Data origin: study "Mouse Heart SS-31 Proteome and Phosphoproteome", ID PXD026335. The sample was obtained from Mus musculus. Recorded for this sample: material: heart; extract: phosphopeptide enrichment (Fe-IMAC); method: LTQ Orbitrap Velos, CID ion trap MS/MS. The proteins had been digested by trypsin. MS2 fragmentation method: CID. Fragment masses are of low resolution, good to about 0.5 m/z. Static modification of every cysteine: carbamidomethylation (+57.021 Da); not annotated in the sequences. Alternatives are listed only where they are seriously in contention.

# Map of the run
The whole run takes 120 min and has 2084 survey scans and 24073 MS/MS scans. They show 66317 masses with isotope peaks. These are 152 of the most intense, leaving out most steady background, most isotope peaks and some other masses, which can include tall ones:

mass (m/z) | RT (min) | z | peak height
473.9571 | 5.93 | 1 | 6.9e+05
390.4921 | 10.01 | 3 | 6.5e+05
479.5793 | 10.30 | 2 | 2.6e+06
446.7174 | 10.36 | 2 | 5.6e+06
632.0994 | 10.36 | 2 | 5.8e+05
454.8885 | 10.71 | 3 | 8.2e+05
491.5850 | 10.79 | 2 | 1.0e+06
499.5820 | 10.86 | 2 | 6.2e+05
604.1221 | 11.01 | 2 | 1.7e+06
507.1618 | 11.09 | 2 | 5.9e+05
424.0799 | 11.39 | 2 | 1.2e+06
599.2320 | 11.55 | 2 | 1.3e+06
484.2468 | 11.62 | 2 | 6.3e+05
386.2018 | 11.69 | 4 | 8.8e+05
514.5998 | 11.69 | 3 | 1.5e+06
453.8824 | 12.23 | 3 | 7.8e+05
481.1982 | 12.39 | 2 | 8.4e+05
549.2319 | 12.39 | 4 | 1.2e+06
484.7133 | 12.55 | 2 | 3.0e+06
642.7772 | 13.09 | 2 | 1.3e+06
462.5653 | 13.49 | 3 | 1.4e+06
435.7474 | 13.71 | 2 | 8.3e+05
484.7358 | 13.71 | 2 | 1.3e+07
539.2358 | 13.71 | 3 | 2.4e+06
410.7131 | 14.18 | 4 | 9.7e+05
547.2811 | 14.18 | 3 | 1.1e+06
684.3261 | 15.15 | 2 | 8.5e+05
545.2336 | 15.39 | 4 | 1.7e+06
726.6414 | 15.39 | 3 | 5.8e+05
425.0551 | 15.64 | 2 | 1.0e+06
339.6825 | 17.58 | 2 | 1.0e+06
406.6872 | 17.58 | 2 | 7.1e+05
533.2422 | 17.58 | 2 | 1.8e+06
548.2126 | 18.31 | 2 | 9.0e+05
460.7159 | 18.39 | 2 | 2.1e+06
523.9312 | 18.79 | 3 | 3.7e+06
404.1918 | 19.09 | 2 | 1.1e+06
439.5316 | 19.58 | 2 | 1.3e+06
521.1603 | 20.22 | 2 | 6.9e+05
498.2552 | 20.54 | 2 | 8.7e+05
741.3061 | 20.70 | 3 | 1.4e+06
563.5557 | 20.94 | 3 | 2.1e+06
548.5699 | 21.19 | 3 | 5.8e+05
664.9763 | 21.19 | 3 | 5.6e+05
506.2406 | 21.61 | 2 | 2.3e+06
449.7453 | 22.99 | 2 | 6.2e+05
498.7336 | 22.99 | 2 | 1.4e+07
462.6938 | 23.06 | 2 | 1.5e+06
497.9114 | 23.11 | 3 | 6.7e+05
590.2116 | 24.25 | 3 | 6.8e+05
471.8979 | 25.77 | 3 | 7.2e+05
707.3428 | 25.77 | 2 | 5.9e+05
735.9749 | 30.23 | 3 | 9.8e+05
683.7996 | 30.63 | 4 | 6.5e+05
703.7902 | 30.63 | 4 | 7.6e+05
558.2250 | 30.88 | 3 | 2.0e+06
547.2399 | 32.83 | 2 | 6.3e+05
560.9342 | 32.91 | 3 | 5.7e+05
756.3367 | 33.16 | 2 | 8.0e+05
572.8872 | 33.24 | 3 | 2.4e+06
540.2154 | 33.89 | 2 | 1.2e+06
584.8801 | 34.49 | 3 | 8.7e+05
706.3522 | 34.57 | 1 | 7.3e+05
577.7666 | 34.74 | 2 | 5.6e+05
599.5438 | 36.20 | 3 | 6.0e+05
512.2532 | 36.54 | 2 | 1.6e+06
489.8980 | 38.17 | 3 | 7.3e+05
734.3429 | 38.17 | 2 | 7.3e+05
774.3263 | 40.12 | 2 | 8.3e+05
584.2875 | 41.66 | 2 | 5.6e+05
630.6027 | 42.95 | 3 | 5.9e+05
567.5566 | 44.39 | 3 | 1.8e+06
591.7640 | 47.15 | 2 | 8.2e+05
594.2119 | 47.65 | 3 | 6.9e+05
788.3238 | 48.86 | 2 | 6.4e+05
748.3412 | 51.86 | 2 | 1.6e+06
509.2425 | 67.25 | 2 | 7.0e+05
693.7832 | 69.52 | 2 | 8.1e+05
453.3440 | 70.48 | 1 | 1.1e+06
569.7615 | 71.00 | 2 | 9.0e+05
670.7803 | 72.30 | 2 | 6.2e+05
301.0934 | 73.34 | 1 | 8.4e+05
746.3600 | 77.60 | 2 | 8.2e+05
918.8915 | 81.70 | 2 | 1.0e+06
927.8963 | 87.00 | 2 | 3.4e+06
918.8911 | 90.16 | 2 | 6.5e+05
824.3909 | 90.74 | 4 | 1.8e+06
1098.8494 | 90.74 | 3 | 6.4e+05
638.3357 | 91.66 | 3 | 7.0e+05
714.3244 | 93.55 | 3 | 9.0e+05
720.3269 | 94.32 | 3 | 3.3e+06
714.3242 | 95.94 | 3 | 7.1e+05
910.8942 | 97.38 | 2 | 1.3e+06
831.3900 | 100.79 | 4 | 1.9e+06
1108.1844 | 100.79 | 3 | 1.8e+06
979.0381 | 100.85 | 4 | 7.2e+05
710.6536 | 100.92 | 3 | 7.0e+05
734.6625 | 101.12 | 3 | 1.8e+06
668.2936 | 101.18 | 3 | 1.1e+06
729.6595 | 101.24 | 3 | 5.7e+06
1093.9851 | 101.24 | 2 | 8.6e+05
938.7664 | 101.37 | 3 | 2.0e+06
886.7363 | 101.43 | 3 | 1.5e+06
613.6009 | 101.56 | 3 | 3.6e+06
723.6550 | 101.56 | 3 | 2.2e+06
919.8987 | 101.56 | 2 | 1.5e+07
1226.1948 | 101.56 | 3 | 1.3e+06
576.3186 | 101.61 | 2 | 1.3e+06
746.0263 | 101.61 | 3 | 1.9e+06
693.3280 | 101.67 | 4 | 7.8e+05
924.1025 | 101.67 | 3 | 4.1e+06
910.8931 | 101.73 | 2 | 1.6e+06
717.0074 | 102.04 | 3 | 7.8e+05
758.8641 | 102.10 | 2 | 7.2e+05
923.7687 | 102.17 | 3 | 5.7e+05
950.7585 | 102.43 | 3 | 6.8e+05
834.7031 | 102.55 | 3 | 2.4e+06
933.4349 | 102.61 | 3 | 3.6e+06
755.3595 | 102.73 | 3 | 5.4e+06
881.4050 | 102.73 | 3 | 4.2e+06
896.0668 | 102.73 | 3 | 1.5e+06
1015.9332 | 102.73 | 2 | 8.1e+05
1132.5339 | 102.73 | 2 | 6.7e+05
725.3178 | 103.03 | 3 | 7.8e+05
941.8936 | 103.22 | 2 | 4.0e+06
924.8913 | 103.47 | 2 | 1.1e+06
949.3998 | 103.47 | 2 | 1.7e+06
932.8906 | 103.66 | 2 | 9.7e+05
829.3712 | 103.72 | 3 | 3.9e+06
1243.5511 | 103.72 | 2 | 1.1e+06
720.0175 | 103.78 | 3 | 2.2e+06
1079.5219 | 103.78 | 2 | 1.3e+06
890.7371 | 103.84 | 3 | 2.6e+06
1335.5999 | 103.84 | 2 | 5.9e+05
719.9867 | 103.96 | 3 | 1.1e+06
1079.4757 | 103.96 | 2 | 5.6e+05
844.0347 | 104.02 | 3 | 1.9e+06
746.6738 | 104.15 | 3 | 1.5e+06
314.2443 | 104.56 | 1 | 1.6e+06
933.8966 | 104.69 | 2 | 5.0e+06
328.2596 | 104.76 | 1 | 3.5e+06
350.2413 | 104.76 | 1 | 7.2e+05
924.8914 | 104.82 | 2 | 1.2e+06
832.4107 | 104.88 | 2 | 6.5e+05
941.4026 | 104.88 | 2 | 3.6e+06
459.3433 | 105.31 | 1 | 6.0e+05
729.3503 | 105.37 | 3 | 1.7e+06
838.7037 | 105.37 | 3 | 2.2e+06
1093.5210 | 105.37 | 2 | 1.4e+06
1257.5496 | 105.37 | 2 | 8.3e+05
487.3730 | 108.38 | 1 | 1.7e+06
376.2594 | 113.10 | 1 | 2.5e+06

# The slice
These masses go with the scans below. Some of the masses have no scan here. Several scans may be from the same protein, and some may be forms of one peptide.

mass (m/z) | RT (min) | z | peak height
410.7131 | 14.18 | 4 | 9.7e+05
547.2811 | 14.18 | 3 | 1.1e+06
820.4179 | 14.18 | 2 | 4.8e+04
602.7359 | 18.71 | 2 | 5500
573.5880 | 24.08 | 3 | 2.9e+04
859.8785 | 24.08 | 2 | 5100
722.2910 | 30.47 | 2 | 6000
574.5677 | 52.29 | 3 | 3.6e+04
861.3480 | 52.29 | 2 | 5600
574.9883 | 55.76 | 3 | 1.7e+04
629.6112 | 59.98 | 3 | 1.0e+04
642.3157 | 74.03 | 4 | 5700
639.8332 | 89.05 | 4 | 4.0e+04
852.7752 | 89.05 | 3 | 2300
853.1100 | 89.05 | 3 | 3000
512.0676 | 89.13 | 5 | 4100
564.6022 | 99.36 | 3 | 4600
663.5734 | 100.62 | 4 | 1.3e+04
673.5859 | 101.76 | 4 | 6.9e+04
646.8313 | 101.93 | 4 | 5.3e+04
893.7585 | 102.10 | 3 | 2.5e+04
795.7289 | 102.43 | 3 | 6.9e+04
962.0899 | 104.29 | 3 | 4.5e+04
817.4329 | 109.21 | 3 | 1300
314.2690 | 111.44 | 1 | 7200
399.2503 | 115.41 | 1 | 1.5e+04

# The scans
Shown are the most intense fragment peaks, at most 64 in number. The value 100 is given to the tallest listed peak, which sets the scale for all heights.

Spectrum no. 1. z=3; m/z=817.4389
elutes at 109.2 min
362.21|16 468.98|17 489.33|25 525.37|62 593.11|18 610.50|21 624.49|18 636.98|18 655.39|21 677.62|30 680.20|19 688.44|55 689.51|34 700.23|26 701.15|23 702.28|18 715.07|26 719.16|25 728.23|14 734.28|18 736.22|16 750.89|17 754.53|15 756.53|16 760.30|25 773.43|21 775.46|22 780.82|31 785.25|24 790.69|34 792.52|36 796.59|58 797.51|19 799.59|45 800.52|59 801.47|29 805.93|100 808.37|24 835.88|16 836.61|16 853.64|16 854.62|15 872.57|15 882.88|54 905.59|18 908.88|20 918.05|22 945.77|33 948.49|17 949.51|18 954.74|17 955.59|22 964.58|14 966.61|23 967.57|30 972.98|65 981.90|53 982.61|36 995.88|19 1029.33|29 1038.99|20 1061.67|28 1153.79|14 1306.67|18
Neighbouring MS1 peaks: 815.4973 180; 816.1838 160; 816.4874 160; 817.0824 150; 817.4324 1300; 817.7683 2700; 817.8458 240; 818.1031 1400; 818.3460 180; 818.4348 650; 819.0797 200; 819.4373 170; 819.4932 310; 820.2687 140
Peak annotations: 362.21 y3 | 489.33 b4 | 525.37 y4 | 624.49 y5 | 636.98 b12^2 | 677.62 b13-H2O^2 | 688.44 b6 | 799.59 b15^2 | 836.61 y7-NH3 | 853.64 y7 | 872.57 b8 | 949.51 y8-NH3 | 954.74 b18-H2O^2 | 966.61 y8 | 981.90 y18^2 | 1061.67 y9-H2O
ID: [Formyl]-AEM[Oxidation]LQALASLEAVLLQTVYNTK [40%]
Protein: Basement membrane-specific heparan sulfate proteoglycan core protein (Hspg2, Q05793), if the peptide is right

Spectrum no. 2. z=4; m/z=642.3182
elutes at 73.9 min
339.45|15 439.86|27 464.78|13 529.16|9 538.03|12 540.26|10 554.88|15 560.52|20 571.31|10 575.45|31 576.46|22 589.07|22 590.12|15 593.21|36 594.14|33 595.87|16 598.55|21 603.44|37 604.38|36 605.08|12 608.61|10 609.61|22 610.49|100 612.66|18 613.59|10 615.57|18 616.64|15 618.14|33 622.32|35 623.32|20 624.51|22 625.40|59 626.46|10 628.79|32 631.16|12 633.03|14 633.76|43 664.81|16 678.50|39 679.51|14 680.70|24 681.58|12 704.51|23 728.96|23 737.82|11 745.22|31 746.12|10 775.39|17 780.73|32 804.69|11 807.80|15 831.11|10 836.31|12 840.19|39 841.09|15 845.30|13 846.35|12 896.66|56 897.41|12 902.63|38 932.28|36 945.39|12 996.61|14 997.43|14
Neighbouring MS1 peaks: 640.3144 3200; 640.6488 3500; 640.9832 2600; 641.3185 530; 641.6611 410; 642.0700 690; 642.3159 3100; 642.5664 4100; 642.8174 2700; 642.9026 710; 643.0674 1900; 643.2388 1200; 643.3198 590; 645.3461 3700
Peak annotations: 439.86 b7^2 | 575.45 y5 | 680.70 y12^2 | 704.51 y6 | 745.22 y13^2 | 775.39 y7 | 780.73 y14^2 | 840.19 b14^2 | 845.30 y15^2 | 896.66 b15^2 | 902.63 y16^2 | 932.28 b16^2 | 996.61 b17^2
ID: [Formyl]-KVQHELDEAEERADIAESQVNK [55%]
Protein: Myosin-6 (Myh6, Q02566) (or a close relative), if the peptide is right

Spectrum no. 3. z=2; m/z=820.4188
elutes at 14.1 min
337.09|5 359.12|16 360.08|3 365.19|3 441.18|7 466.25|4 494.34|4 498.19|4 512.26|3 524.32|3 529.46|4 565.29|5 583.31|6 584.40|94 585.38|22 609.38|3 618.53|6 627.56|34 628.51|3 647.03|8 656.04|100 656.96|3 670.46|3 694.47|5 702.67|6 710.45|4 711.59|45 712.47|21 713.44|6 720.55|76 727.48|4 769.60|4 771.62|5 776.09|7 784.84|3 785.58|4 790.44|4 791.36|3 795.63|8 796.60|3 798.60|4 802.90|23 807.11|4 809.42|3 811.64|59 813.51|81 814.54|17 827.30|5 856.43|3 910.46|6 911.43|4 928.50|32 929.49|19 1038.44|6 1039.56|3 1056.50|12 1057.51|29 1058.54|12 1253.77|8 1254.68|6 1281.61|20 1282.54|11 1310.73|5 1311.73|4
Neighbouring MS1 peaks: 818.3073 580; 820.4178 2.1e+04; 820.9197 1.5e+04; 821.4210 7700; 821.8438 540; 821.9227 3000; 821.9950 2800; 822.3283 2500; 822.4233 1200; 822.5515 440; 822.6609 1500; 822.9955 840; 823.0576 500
Peak annotations: 359.12 y3 or a4 | 466.25 b5-H2O | 565.29 b6-H2O | 583.31 b6 | 584.40 y5 | 585.38 y5+i | 627.56 y11^2 | 656.04 y12^2 | 711.59 y13-H2O^2 | 712.47 y6 | 713.44 y6+i | 720.55 y13^2 | 809.42 b8-H2O | 811.64 prec-H2O^2 | 813.51 y7 | 814.54 y7+i | 827.30 b8 | 928.50 y8 | 929.49 y8+i | 1038.44 b10-H2O | 1056.50 b10 | 1057.51 y9 | 1058.54 y9+i | 1253.77 y11 | 1254.68 y11+i | 1281.61 b12 | 1282.54 b12+i | 1310.73 y12 | 1311.73 y12+i
ID: AEEGPVEDTKPKPSR [99%]
Protein: Troponin T, cardiac muscle (Tnnt2, P50752)

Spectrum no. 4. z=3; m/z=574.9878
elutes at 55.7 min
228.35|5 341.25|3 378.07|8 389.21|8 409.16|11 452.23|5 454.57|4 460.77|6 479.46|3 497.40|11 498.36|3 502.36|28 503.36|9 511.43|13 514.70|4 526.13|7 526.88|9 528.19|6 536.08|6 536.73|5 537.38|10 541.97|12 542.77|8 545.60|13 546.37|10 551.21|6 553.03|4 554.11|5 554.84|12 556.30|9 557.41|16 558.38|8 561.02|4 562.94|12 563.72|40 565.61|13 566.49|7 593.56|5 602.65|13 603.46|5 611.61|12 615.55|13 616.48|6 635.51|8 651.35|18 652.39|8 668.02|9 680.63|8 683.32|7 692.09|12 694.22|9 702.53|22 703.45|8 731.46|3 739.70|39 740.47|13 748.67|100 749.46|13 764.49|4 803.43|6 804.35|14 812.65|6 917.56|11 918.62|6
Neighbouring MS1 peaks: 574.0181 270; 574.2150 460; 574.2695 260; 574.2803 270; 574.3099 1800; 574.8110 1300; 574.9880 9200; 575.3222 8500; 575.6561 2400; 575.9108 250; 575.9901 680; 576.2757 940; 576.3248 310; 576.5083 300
Peak annotations: 228.35 b2 | 341.25 b3 | 389.21 y3 | 454.57 b4 | 460.77 b8^2 | 502.36 y4 | 503.36 y4+i | 511.43 b9^2 | 554.84 b10^2 | 611.61 b11^2 | 615.55 y5 | 616.48 y5+i | 635.51 y11^2 | 668.02 b12^2 | 692.09 y12^2 | 702.53 y6 | 703.45 y6+i | 739.70 y13-H2O^2 | 748.67 y13^2 | 812.65 y14^2 | 917.56 y8 | 918.62 y8+i
ID: VQLLHSQNTSLINQK [99%]
Protein: Myosin-6 (Myh6, Q02566) (or a close relative)

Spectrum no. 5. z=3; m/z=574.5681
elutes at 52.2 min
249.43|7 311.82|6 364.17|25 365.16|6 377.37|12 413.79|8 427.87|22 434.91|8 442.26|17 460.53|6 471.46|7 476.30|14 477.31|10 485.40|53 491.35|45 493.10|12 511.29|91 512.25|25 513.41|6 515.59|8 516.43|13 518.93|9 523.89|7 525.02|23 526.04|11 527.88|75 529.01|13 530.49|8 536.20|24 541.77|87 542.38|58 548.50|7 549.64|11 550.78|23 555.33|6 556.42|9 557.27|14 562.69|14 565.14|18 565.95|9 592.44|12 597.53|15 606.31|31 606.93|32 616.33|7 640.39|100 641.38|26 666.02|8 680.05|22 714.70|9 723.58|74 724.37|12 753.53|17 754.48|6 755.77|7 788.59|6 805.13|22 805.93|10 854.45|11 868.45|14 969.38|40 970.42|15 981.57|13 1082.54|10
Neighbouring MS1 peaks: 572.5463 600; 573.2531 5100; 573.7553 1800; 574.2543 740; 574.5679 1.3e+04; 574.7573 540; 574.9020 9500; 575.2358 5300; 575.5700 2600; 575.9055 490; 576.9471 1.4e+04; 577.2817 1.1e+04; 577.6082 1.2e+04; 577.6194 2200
Peak annotations: 364.17 y3 | 365.16 y3+i | 377.37 y6^2 | 427.87 b7^2 | 434.91 y7^2 | 476.30 b8-H2O^2 | 485.40 b8^2 | 511.29 y4 | 512.25 y4+i | 518.93 y9-H2O^2 | 527.88 y9^2 | 542.38 prec-H3PO4^3 | 557.27 b10-H3PO4^2 | 606.31 b10^2 | 640.39 y5 | 641.38 y5+i | 680.05 y11^2 or b11^2 | 723.58 y12^2 | 753.53 y6 | 754.48 y6+i | 755.77 y13-H3PO4^2 | 788.59 b13^2 | 805.13 y13^2 | 854.45 b7 | 868.45 y7 | 969.38 b8 | 970.42 b8+i | 1082.54 b9
ID: IYSHS[Phospho]GEDIEFGCK [55%] / IYS[Phospho]HSGEDIEFGCK [35%] / IY[Phospho]SHSGEDIEFGCK [5%]
Protein: Complement factor H (Cfh, P06909)

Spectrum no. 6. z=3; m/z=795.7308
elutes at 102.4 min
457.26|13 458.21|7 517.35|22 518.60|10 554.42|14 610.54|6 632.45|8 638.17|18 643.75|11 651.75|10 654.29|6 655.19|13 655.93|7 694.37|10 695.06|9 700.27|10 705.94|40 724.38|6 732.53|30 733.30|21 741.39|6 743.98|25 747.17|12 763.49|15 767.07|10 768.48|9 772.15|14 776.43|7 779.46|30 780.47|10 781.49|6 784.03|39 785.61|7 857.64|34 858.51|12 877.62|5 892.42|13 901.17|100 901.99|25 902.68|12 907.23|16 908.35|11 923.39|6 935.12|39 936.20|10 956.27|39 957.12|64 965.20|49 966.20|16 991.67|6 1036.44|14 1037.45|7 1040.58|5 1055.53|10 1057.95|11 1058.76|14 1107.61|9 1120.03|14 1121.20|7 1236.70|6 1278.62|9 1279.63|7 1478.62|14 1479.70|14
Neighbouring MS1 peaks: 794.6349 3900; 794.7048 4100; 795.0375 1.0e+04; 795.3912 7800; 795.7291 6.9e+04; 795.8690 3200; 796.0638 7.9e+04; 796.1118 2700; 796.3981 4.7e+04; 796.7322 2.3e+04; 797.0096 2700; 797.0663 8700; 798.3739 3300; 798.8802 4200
Peak annotations: 457.26 b3 | 517.35 y4 | 518.60 b8^2 or y8^2 | 554.42 y9^2 | 632.45 y5 | 643.75 y16^3 | 654.29 b5-H2O | 655.19 b5-NH3 | 705.94 y17^3 | 732.53 y12^2 | 747.17 b18^3 | 779.46 y6 | 780.47 y6+i | 857.64 y14^2 | 877.62 b14^2 | 901.17 y15^2 | 907.23 y7 | 908.35 y7+i | 935.12 b15^2 | 965.20 y16^2 | 991.67 b16^2 | 1036.44 y8 or b8 | 1055.53 b17^2 | 1057.95 y17^2 | 1107.61 y9 | 1120.03 b18^2 | 1236.70 y10 | 1278.62 b10 | 1279.63 b10+i | 1478.62 b12 | 1479.70 b12+i
ID: [Formyl]-ELWQSIHNLEAEKFDLQEK [90%]
Protein: Troponin T, cardiac muscle (Tnnt2, P50752)

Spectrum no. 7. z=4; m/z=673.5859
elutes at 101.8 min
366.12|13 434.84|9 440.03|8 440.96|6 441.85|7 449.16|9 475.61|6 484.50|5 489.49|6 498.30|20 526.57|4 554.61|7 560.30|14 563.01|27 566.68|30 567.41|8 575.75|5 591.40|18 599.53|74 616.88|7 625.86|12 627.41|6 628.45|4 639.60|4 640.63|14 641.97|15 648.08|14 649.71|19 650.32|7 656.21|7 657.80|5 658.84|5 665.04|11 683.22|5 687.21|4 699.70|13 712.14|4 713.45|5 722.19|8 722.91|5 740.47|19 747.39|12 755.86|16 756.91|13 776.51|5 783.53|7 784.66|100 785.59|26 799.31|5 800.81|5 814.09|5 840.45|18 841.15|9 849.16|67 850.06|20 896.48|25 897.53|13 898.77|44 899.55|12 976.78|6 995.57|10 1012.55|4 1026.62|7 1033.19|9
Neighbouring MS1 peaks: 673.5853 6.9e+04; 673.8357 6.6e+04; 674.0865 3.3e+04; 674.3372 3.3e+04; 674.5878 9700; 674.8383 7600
Peak annotations: 563.01 b10^2 | 591.40 b11^2 | 599.53 y16^3 | 625.86 y11^2 | 648.08 b12^2 | 755.86 y13^2 | 783.53 b7 | 784.66 y14^2 | 849.16 y15^2 | 896.48 b8 | 897.53 b8+i | 898.77 y16^2 | 995.57 b9
ID: VIHDNFGIVEGLM[Oxidation]TTVHAIT[Phospho]ATQK [45%] / VIHDNFGIVEGLM[Oxidation]TTVHAITAT[Phospho]QK [40%] / VIHDNFGIVEGLM[Oxidation]TT[Phospho]VHAITATQK [5%]
Protein: Glyceraldehyde-3-phosphate dehydrogenase (Gapdh, P16858)

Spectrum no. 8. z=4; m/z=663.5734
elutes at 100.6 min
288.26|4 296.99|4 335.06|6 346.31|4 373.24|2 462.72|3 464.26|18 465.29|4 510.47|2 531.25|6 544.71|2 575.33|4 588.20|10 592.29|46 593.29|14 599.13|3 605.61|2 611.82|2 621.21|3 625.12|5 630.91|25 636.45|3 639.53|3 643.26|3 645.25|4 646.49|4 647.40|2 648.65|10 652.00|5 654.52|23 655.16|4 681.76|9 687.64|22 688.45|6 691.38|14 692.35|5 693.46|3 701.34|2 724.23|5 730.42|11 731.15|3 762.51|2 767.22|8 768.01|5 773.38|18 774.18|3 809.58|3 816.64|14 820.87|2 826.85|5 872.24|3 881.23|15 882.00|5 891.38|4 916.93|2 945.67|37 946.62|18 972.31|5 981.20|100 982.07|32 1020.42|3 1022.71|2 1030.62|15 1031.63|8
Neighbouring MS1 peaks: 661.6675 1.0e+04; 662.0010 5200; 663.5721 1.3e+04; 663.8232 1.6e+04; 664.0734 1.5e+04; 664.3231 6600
Peak annotations: 335.06 y2 | 464.26 y3 | 465.29 y3+i | 592.29 y4 | 593.29 y4+i | 630.91 b16^3 | 652.00 b11^2 | 654.52 b17^3 | 687.64 b18^3 | 691.38 y5 | 692.35 y5+i | 701.34 b6-H2O | 730.42 b19^3 or y12-H2O^2 | 762.51 y6 | 767.22 b13^2 | 773.38 b20^3 | 816.64 b14^2 | 881.23 b15^2 | 891.38 y7 | 945.67 b16^2 | 981.20 b17^2 | 1020.42 y8 | 1030.62 b18^2
ID: KKMESDLTQLQTEVEEAVQECR [99%]
Protein: Myosin-6 (Myh6, Q02566)

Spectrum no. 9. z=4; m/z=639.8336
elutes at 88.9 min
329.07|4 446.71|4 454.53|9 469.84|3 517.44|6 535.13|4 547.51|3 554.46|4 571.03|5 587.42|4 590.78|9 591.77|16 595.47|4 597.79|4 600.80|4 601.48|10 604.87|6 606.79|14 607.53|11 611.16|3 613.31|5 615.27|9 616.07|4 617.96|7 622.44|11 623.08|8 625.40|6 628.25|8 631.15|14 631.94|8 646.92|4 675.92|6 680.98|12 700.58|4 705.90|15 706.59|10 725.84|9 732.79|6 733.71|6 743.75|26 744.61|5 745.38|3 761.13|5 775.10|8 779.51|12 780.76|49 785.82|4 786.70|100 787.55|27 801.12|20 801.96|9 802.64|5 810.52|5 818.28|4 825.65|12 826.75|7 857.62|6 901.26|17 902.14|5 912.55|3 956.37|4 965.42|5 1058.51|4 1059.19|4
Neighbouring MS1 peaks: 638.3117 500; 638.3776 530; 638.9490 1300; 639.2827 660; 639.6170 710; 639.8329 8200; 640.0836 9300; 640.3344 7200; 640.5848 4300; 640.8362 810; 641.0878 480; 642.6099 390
Compared with scan 6, this peptide measures about 171.13 Da heavier. The peaks in common include scan 6's y4, y6, y14^2, y15^2 and y17^3. Shifted by that mass: scan 6's b3 to 628.25 (b5 here).
Peak annotations: 329.07 b3 | 454.53 y7^2 | 517.44 y4 | 615.27 y5-NH3 | 616.07 y5-NH3+i | 628.25 b5 | 680.98 b17^3 | 705.90 y17^3 | 725.84 b12^2 | 743.75 y18^3 | 779.51 y6 | 780.76 y19-H2O^3 or y19-NH3^3 | 786.70 y19^3 | 801.12 y13^2 | 825.65 b14^2 | 857.62 y14^2 | 901.26 y15^2
ID: AKELWQSIHNLEAEKFDLQEK [99%]
Protein: Troponin T, cardiac muscle (Tnnt2, P50752)

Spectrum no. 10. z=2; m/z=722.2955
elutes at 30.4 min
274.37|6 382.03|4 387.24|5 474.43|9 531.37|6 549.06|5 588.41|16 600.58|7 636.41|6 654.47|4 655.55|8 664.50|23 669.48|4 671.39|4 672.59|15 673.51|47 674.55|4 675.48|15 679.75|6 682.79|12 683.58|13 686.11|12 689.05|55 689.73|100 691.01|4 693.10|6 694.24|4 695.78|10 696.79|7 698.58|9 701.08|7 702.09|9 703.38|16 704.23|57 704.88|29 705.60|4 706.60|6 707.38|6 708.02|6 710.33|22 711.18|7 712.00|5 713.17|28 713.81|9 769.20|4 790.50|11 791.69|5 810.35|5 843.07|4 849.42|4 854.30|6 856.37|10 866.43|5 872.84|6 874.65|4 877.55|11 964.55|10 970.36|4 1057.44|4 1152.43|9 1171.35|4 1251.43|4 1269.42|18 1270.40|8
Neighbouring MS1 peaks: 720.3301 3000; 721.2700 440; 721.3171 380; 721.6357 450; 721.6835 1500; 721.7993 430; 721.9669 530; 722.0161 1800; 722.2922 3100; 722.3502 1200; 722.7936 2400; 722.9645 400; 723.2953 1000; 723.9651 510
Peak annotations: 274.37 y2 | 474.43 y4 | 531.37 y5 | 588.41 y6 | 671.39 b7-H3PO4 | 673.51 prec-H3PO4^2 | 675.48 y7 | 713.17 prec-H2O^2 | 769.20 b7 | 790.50 y8 | 791.69 y8+i | 856.37 b8 | 877.55 y9 | 964.55 y10 | 970.36 b10 | 1057.44 b11 | 1152.43 b12-H2O | 1269.42 b13 | 1270.40 b13+i
ID: [Gln->pyro-Glu]-QNS[Phospho]SSSDSGGSIVR [45%] / [Gln->pyro-Glu]-QNSS[Phospho]SSDSGGSIVR [35%] / [Gln->pyro-Glu]-QNSSS[Phospho]SDSGGSIVR [5%]
Protein: Epidermal growth factor receptor kinase substrate 8 (Eps8, Q08509)

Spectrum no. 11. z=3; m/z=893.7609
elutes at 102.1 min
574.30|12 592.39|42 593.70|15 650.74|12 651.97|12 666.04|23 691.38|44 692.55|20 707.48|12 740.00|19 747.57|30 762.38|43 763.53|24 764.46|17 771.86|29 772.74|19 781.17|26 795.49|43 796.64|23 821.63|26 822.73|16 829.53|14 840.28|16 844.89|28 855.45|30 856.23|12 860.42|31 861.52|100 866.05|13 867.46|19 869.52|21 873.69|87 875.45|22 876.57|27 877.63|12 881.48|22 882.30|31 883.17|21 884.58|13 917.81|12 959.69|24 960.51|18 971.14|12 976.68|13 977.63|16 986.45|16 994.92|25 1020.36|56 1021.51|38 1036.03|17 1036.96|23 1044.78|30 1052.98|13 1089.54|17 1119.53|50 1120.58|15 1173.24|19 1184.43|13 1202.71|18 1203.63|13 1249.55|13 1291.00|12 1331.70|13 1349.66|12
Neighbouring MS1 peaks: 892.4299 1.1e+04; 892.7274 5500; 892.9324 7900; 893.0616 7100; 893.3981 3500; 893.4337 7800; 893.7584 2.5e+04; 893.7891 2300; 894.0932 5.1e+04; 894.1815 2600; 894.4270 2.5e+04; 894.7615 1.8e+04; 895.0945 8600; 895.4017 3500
Relative to scan 8, the neutral mass is about 28.00 Da heavier. Shared peaks include scan 8's y4, y5, y6 and y8. Shifted by that mass, divided by the ion's charge: that scan's b11^2 to 666.04, b13^2 to 781.17, b16^2 to 959.69, b17^2 to 994.92, b18^2 to 1044.78.
Peak annotations: 574.30 y4-H2O | 592.39 y4 | 666.04 b11^2 | 691.38 y5 | 692.55 y5+i | 707.48 b12-H2O^2 | 762.38 y6 | 763.53 y6+i | 781.17 b13^2 | 821.63 b14-H2O^2 | 860.42 b7 | 959.69 b16^2 | 994.92 b17^2 | 1020.36 y8 | 1021.51 y8+i | 1044.78 b18^2 | 1089.54 b9 | 1119.53 y9 | 1120.58 y9+i | 1173.24 b20^2 | 1202.71 b10 | 1203.63 b10+i | 1349.66 y11
ID: [Formyl]-KKMESDLTQLQTEVEEAVQECR [65%]
Protein: Myosin-6 (Myh6, Q02566), if the peptide is right

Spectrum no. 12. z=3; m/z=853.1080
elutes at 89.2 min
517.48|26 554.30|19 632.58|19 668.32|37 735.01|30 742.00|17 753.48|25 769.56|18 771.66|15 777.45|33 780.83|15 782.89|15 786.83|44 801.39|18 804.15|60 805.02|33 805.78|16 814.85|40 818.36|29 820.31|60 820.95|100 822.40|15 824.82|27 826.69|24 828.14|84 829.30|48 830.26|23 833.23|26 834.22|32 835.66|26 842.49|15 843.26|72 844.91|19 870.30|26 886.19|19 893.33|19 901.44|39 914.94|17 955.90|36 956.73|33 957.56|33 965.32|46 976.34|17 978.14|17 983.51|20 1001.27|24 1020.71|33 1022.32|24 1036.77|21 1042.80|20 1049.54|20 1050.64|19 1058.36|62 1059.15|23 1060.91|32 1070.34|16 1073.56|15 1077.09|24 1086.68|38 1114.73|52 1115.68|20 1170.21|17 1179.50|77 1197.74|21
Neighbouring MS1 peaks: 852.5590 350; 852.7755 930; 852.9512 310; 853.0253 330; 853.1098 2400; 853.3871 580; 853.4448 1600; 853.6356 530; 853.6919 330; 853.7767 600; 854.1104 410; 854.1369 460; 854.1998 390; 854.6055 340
Compared with scan 9, this peptide measures about 1.00 Da heavier. Shared peaks include that scan's y4, y13^2, y15^2 and y19^3.
Peak annotations: 517.48 y4 | 554.30 y9^2 | 786.83 y19^3 | 801.39 y13^2 | 843.26 b7 | 901.44 y15^2 | 965.32 y16^2 | 1058.36 y17^2 | 1179.50 y19^2
ID: AKELWQSIHN[Deamidated]LEAEKFDLQEK [70%] / AKELWQSIHNLEAEKFDLQEK with an M+1 precursor [15%]
Protein: Troponin T, cardiac muscle (Tnnt2, P50752)

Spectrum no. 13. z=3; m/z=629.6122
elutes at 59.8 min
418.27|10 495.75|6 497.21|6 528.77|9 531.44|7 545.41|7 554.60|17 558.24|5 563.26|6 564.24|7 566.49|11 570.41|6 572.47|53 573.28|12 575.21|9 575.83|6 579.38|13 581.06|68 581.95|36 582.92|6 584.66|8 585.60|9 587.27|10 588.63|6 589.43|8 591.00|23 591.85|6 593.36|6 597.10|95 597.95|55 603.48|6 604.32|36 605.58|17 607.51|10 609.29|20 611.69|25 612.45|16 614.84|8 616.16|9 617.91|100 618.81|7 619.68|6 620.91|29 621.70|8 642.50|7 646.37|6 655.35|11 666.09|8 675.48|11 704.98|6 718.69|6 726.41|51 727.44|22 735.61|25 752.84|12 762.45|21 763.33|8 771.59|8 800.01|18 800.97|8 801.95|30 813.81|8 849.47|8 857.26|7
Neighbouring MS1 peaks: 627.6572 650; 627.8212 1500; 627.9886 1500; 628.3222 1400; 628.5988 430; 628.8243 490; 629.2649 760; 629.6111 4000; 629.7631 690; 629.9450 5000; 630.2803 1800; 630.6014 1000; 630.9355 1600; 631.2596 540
Peak annotations: 418.27 y3 | 579.38 b5 | 593.36 b13-H3PO4^2 | 597.10 prec-H3PO4^3 | 604.32 y4 | 642.50 b13^2 | 675.48 y5 | 726.41 b6 | 727.44 b6+i | 735.61 b14^2 | 762.45 y6 | 763.33 y6+i | 800.01 b15^2 | 849.47 y7
ID: RSS[Phospho]PAFPGGTSSAWENR [70%] / RS[Phospho]SPAFPGGTSSAWENR [15%] / RSSPAFPGGTS[Phospho]SAWENR [5%] / RSSPAFPGGT[Phospho]SSAWENR [5%]
Protein: Proline rich basic protein 1 (Prob1, A0A087WR45)

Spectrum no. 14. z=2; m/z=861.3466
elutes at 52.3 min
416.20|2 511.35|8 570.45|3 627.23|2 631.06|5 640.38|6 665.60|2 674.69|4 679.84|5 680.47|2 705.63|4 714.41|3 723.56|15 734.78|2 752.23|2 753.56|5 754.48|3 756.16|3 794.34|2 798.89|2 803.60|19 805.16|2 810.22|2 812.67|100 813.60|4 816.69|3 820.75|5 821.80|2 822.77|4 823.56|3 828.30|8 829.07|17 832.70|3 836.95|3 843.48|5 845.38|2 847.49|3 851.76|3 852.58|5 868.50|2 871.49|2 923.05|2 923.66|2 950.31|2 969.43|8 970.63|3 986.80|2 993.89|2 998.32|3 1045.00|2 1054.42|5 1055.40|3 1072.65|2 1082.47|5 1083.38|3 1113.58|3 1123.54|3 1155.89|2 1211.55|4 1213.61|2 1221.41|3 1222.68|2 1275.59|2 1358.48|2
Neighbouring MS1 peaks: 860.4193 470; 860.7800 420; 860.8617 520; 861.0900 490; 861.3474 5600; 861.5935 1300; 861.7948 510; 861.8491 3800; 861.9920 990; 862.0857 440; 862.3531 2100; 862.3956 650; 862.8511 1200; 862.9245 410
Peak annotations: 511.35 y4 | 570.45 b5-H3PO4 | 723.56 y12^2 | 753.56 y6 | 754.48 y6+i | 812.67 prec-H3PO4^2 | 852.58 prec-H2O^2 | 868.50 y7 | 871.49 b8-H3PO4 | 969.43 b8 | 1082.47 b9 | 1083.38 b9+i | 1113.58 b10-H3PO4 | 1123.54 y10-H3PO4 | 1211.55 b10
ID: IYSHS[Phospho]GEDIEFGCK [98%]
Protein: Complement factor H (Cfh, P06909)

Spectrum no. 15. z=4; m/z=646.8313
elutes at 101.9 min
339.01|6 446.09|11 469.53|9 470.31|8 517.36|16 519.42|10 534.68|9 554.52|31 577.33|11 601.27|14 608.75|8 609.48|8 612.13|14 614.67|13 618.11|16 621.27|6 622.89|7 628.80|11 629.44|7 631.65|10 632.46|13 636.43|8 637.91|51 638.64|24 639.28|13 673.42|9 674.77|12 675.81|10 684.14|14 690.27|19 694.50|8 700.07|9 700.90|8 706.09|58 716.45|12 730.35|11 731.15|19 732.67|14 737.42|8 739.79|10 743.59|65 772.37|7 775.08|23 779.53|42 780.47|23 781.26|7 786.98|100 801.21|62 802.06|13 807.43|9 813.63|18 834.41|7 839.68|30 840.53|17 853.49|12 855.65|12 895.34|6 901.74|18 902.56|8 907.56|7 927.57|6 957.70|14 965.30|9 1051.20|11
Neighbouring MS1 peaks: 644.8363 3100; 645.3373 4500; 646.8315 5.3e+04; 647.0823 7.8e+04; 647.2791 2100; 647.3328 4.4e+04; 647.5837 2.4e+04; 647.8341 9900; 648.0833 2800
Compared with scan 9, the neutral mass is about 27.99 Da heavier. The peaks in common include that scan's y4, y6, y13^2, y17^3 and y18^3. Moved by the same mass, divided by the ion's charge: scan 9's b12^2 to 739.79, b14^2 to 839.68.
Peak annotations: 517.36 y4 | 554.52 y9^2 | 601.27 y15^3 | 609.48 b10-H2O^2 | 632.46 y5 | 706.09 y17^3 | 732.67 y12^2 | 739.79 b12^2 | 743.59 y18^3 | 775.08 b13^2 | 779.53 y6 | 780.47 y6+i | 801.21 y13^2 | 839.68 b14^2 | 853.49 b7-H2O | 907.56 y7 | 965.30 y16^2
ID: [Formyl]-AKELWQSIHNLEAEKFDLQEK [75%]
Protein: Troponin T, cardiac muscle (Tnnt2, P50752), if the peptide is right

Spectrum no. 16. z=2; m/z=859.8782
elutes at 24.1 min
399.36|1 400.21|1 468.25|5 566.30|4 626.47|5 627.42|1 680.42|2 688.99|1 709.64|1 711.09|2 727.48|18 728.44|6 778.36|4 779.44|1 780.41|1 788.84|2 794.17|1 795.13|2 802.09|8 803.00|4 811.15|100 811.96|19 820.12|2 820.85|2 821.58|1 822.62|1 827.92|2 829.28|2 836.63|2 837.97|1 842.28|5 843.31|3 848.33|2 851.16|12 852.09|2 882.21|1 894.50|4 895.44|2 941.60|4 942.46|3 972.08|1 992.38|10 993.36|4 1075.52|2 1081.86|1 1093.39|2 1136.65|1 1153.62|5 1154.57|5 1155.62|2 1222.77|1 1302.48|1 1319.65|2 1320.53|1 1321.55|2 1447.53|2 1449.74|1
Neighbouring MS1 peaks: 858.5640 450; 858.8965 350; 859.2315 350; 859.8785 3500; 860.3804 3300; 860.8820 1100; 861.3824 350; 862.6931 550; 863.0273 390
Peak annotations: 468.25 b5-H3PO4 | 566.30 b5 | 626.47 y5 | 627.42 y5+i | 680.42 b7-H3PO4 | 727.48 y6 | 728.44 y6+i | 778.36 b7 | 779.44 b8-H3PO4 | 811.15 prec-H3PO4^2 | 842.28 y7 | 843.31 y7+i | 851.16 prec-H2O^2 | 894.50 b9-H3PO4 | 895.44 b9-H3PO4+i | 941.60 y8 | 992.38 b9 | 993.36 b9+i | 1093.39 b10 | 1153.62 y10
ID: GGQRS[Phospho]PDVDTPEQPR [99%]
Protein: Proline rich basic protein 1 (Prob1, A0A087WR45)

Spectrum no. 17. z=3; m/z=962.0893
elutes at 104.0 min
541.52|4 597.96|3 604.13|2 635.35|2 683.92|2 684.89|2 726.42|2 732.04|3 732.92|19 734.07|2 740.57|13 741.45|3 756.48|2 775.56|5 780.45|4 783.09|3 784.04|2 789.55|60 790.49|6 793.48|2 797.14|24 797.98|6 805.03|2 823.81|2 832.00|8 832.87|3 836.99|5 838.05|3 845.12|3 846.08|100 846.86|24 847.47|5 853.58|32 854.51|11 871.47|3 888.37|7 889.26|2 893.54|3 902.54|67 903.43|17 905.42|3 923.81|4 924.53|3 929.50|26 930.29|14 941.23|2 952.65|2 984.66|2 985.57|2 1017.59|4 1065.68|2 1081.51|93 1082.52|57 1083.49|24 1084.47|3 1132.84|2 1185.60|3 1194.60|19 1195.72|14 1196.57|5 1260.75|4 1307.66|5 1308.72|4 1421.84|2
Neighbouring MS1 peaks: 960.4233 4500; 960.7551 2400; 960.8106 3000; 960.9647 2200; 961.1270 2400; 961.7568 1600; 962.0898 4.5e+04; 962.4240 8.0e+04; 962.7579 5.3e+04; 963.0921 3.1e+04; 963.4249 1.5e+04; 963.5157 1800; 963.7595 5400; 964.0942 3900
Peak annotations: 597.96 y10^2 | 732.92 y20-H2O^3 | 924.53 b18^2 | 1194.60 y10 | 1195.72 y10+i | 1307.66 y11 | 1308.72 y11+i
ID: QPEDAEVSNISFGSN[Deamidated]LGTRCEEGEEK with an M+1 precursor [15%] / QPEDAEVSN[Deamidated]ISFGSNLGTRCEEGEEK with an M+1 precursor [15%] / QPEDAEVSNISFGSNLGTRCEEGEEK with an M+2 precursor [5%]
Protein: Protein capicua homolog (Cic, Q924A2), if the peptide is right

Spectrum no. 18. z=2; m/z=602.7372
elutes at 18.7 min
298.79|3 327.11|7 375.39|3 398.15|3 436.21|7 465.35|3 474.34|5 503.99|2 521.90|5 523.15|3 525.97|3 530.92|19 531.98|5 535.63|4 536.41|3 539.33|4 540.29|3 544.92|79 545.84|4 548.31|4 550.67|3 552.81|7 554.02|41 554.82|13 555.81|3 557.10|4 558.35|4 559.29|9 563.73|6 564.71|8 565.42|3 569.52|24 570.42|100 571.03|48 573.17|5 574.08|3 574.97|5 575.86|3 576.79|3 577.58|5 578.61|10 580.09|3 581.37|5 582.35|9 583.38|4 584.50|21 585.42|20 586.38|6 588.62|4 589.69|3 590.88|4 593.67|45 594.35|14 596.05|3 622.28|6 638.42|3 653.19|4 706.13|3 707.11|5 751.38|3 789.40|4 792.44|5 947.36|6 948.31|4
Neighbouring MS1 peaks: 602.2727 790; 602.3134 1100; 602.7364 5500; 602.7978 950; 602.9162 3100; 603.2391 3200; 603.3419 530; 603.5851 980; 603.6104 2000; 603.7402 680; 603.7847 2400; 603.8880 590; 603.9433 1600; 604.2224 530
Peak annotations: 398.15 b5-H2O | 436.21 y3 | 530.92 y9^2 | 554.02 prec-H3PO4^2 | 593.67 prec-H2O^2 | 789.40 y6 | 792.44 y7-H3PO4 | 947.36 y8 | 948.31 y8+i
ID: GSLGTS[Phospho]GETCR [80%] / GSLGT[Phospho]SGETCR [15%]
Protein: Basement membrane-specific heparan sulfate proteoglycan core protein (Hspg2, Q05793)

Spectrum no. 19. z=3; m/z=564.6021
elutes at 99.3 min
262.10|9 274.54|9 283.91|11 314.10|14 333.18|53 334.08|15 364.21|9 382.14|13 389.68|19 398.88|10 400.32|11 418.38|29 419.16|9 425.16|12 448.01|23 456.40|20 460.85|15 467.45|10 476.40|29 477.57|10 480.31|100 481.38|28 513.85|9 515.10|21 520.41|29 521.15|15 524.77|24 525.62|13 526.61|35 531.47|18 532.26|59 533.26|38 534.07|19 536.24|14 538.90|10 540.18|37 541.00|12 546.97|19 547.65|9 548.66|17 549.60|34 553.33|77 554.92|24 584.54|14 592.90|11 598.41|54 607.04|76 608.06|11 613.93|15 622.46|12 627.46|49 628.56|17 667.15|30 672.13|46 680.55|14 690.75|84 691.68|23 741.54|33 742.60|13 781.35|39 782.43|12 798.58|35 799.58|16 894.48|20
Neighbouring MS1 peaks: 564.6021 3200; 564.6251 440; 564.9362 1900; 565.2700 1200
Peak annotations: 262.10 y2 | 333.18 y3 | 398.88 b9-H3PO4^2 | 456.40 y8^2 or b6-H3PO4 | 476.40 b10^2 | 480.31 y4 | 481.38 y4+i | 532.26 prec-H3PO4^3 | 536.24 b6-H2O | 598.41 y11^2 | 607.04 b12^2 | 627.46 y5 | 628.56 y5+i | 667.15 b14-H3PO4^2 or b7 | 680.55 b13^2 | 741.54 y6 | 742.60 y6+i | 781.35 b8 | 782.43 b8+i | 798.58 y7 | 799.58 y7+i | 894.48 b9
ID: GKGS[Phospho]SGLNLGNFFASR [70%] / GKGSS[Phospho]GLNLGNFFASR [30%]
Protein: Peptidyl-glycine alpha-amidating monooxygenase (Pam, P97467)

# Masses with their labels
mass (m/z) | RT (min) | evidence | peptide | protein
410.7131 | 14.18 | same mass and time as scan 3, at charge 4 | AEEGPVEDTKPKPSR | Tnnt2
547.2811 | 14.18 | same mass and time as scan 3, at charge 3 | AEEGPVEDTKPKPSR | Tnnt2
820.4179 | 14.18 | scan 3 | AEEGPVEDTKPKPSR | Tnnt2
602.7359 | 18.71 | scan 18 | GSLGTS[Phospho]GETCR (site uncertain) | Hspg2
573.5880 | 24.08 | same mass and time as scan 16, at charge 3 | GGQRS[Phospho]PDVDTPEQPR | Prob1
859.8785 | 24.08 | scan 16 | GGQRS[Phospho]PDVDTPEQPR | Prob1
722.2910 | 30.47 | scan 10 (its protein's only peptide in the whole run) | [Gln->pyro-Glu]-QNS[Phospho]SSSDSGGSIVR (site uncertain) | Eps8 (rests on one peptide)
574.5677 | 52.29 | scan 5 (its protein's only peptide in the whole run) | IYSHS[Phospho]GEDIEFGCK (site uncertain) | Cfh (rests on one peptide)
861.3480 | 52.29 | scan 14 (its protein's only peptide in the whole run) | IYSHS[Phospho]GEDIEFGCK | Cfh (rests on one peptide)
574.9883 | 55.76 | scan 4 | VQLLHSQNTSLINQK | Myh6 (or a close relative)
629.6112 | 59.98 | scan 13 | RSS[Phospho]PAFPGGTSSAWENR (site uncertain) | Prob1
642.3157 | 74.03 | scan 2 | [Formyl]-KVQHELDEAEERADIAESQVNK (uncertain) | Myh6 (or a close relative), if the peptide is right
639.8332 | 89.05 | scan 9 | AKELWQSIHNLEAEKFDLQEK | Tnnt2
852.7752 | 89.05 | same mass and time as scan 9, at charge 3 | AKELWQSIHNLEAEKFDLQEK | Tnnt2
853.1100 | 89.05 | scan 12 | AKELWQSIHN[Deamidated]LEAEKFDLQEK (uncertain) | Tnnt2
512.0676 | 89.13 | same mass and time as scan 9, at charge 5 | AKELWQSIHNLEAEKFDLQEK | Tnnt2
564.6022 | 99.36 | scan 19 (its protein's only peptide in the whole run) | GKGS[Phospho]SGLNLGNFFASR (site uncertain) | Pam (rests on one peptide)
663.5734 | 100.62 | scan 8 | KKMESDLTQLQTEVEEAVQECR | Myh6
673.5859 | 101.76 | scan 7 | VIHDNFGIVEGLM[Oxidation]TTVHAIT[Phospho]ATQK (site uncertain) | Gapdh
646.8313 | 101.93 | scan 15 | [Formyl]-AKELWQSIHNLEAEKFDLQEK (uncertain) | Tnnt2, if the peptide is right
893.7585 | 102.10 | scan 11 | [Formyl]-KKMESDLTQLQTEVEEAVQECR (uncertain) | Myh6, if the peptide is right
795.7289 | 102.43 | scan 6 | [Formyl]-ELWQSIHNLEAEKFDLQEK | Tnnt2
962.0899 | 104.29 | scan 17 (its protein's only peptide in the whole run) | QPEDAEVSNISFGSN[Deamidated]LGTRCEEGEEK with an M+1 precursor (only a guess) | Cic, if the peptide is right (rests on one peptide)
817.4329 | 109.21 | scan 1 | [Formyl]-AEM[Oxidation]LQALASLEAVLLQTVYNTK (only a guess) | Hspg2, if the peptide is right
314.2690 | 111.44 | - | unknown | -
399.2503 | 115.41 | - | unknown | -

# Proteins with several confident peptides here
- Scans 3, 6, 9 and 12: 3 peptides of Troponin T, cardiac muscle (Tnnt2, P50752). These scans cover residues 67-81 and 246-266 of its 301 residues. Scan 15 may belong here too.
- Scans 4 and 8: 2 peptides of Myosin-6 (Myh6, Q02566). These scans cover residues 1715-1751 of its 1938 residues. 1 of the peptides could also come from a close relative. Scans 2 and 11 may belong here too.
- Scans 13 and 16: 2 peptides of Proline rich basic protein 1 (Prob1, A0A087WR45). These scans cover residues 421-437 and 572-586 of its 1010 residues.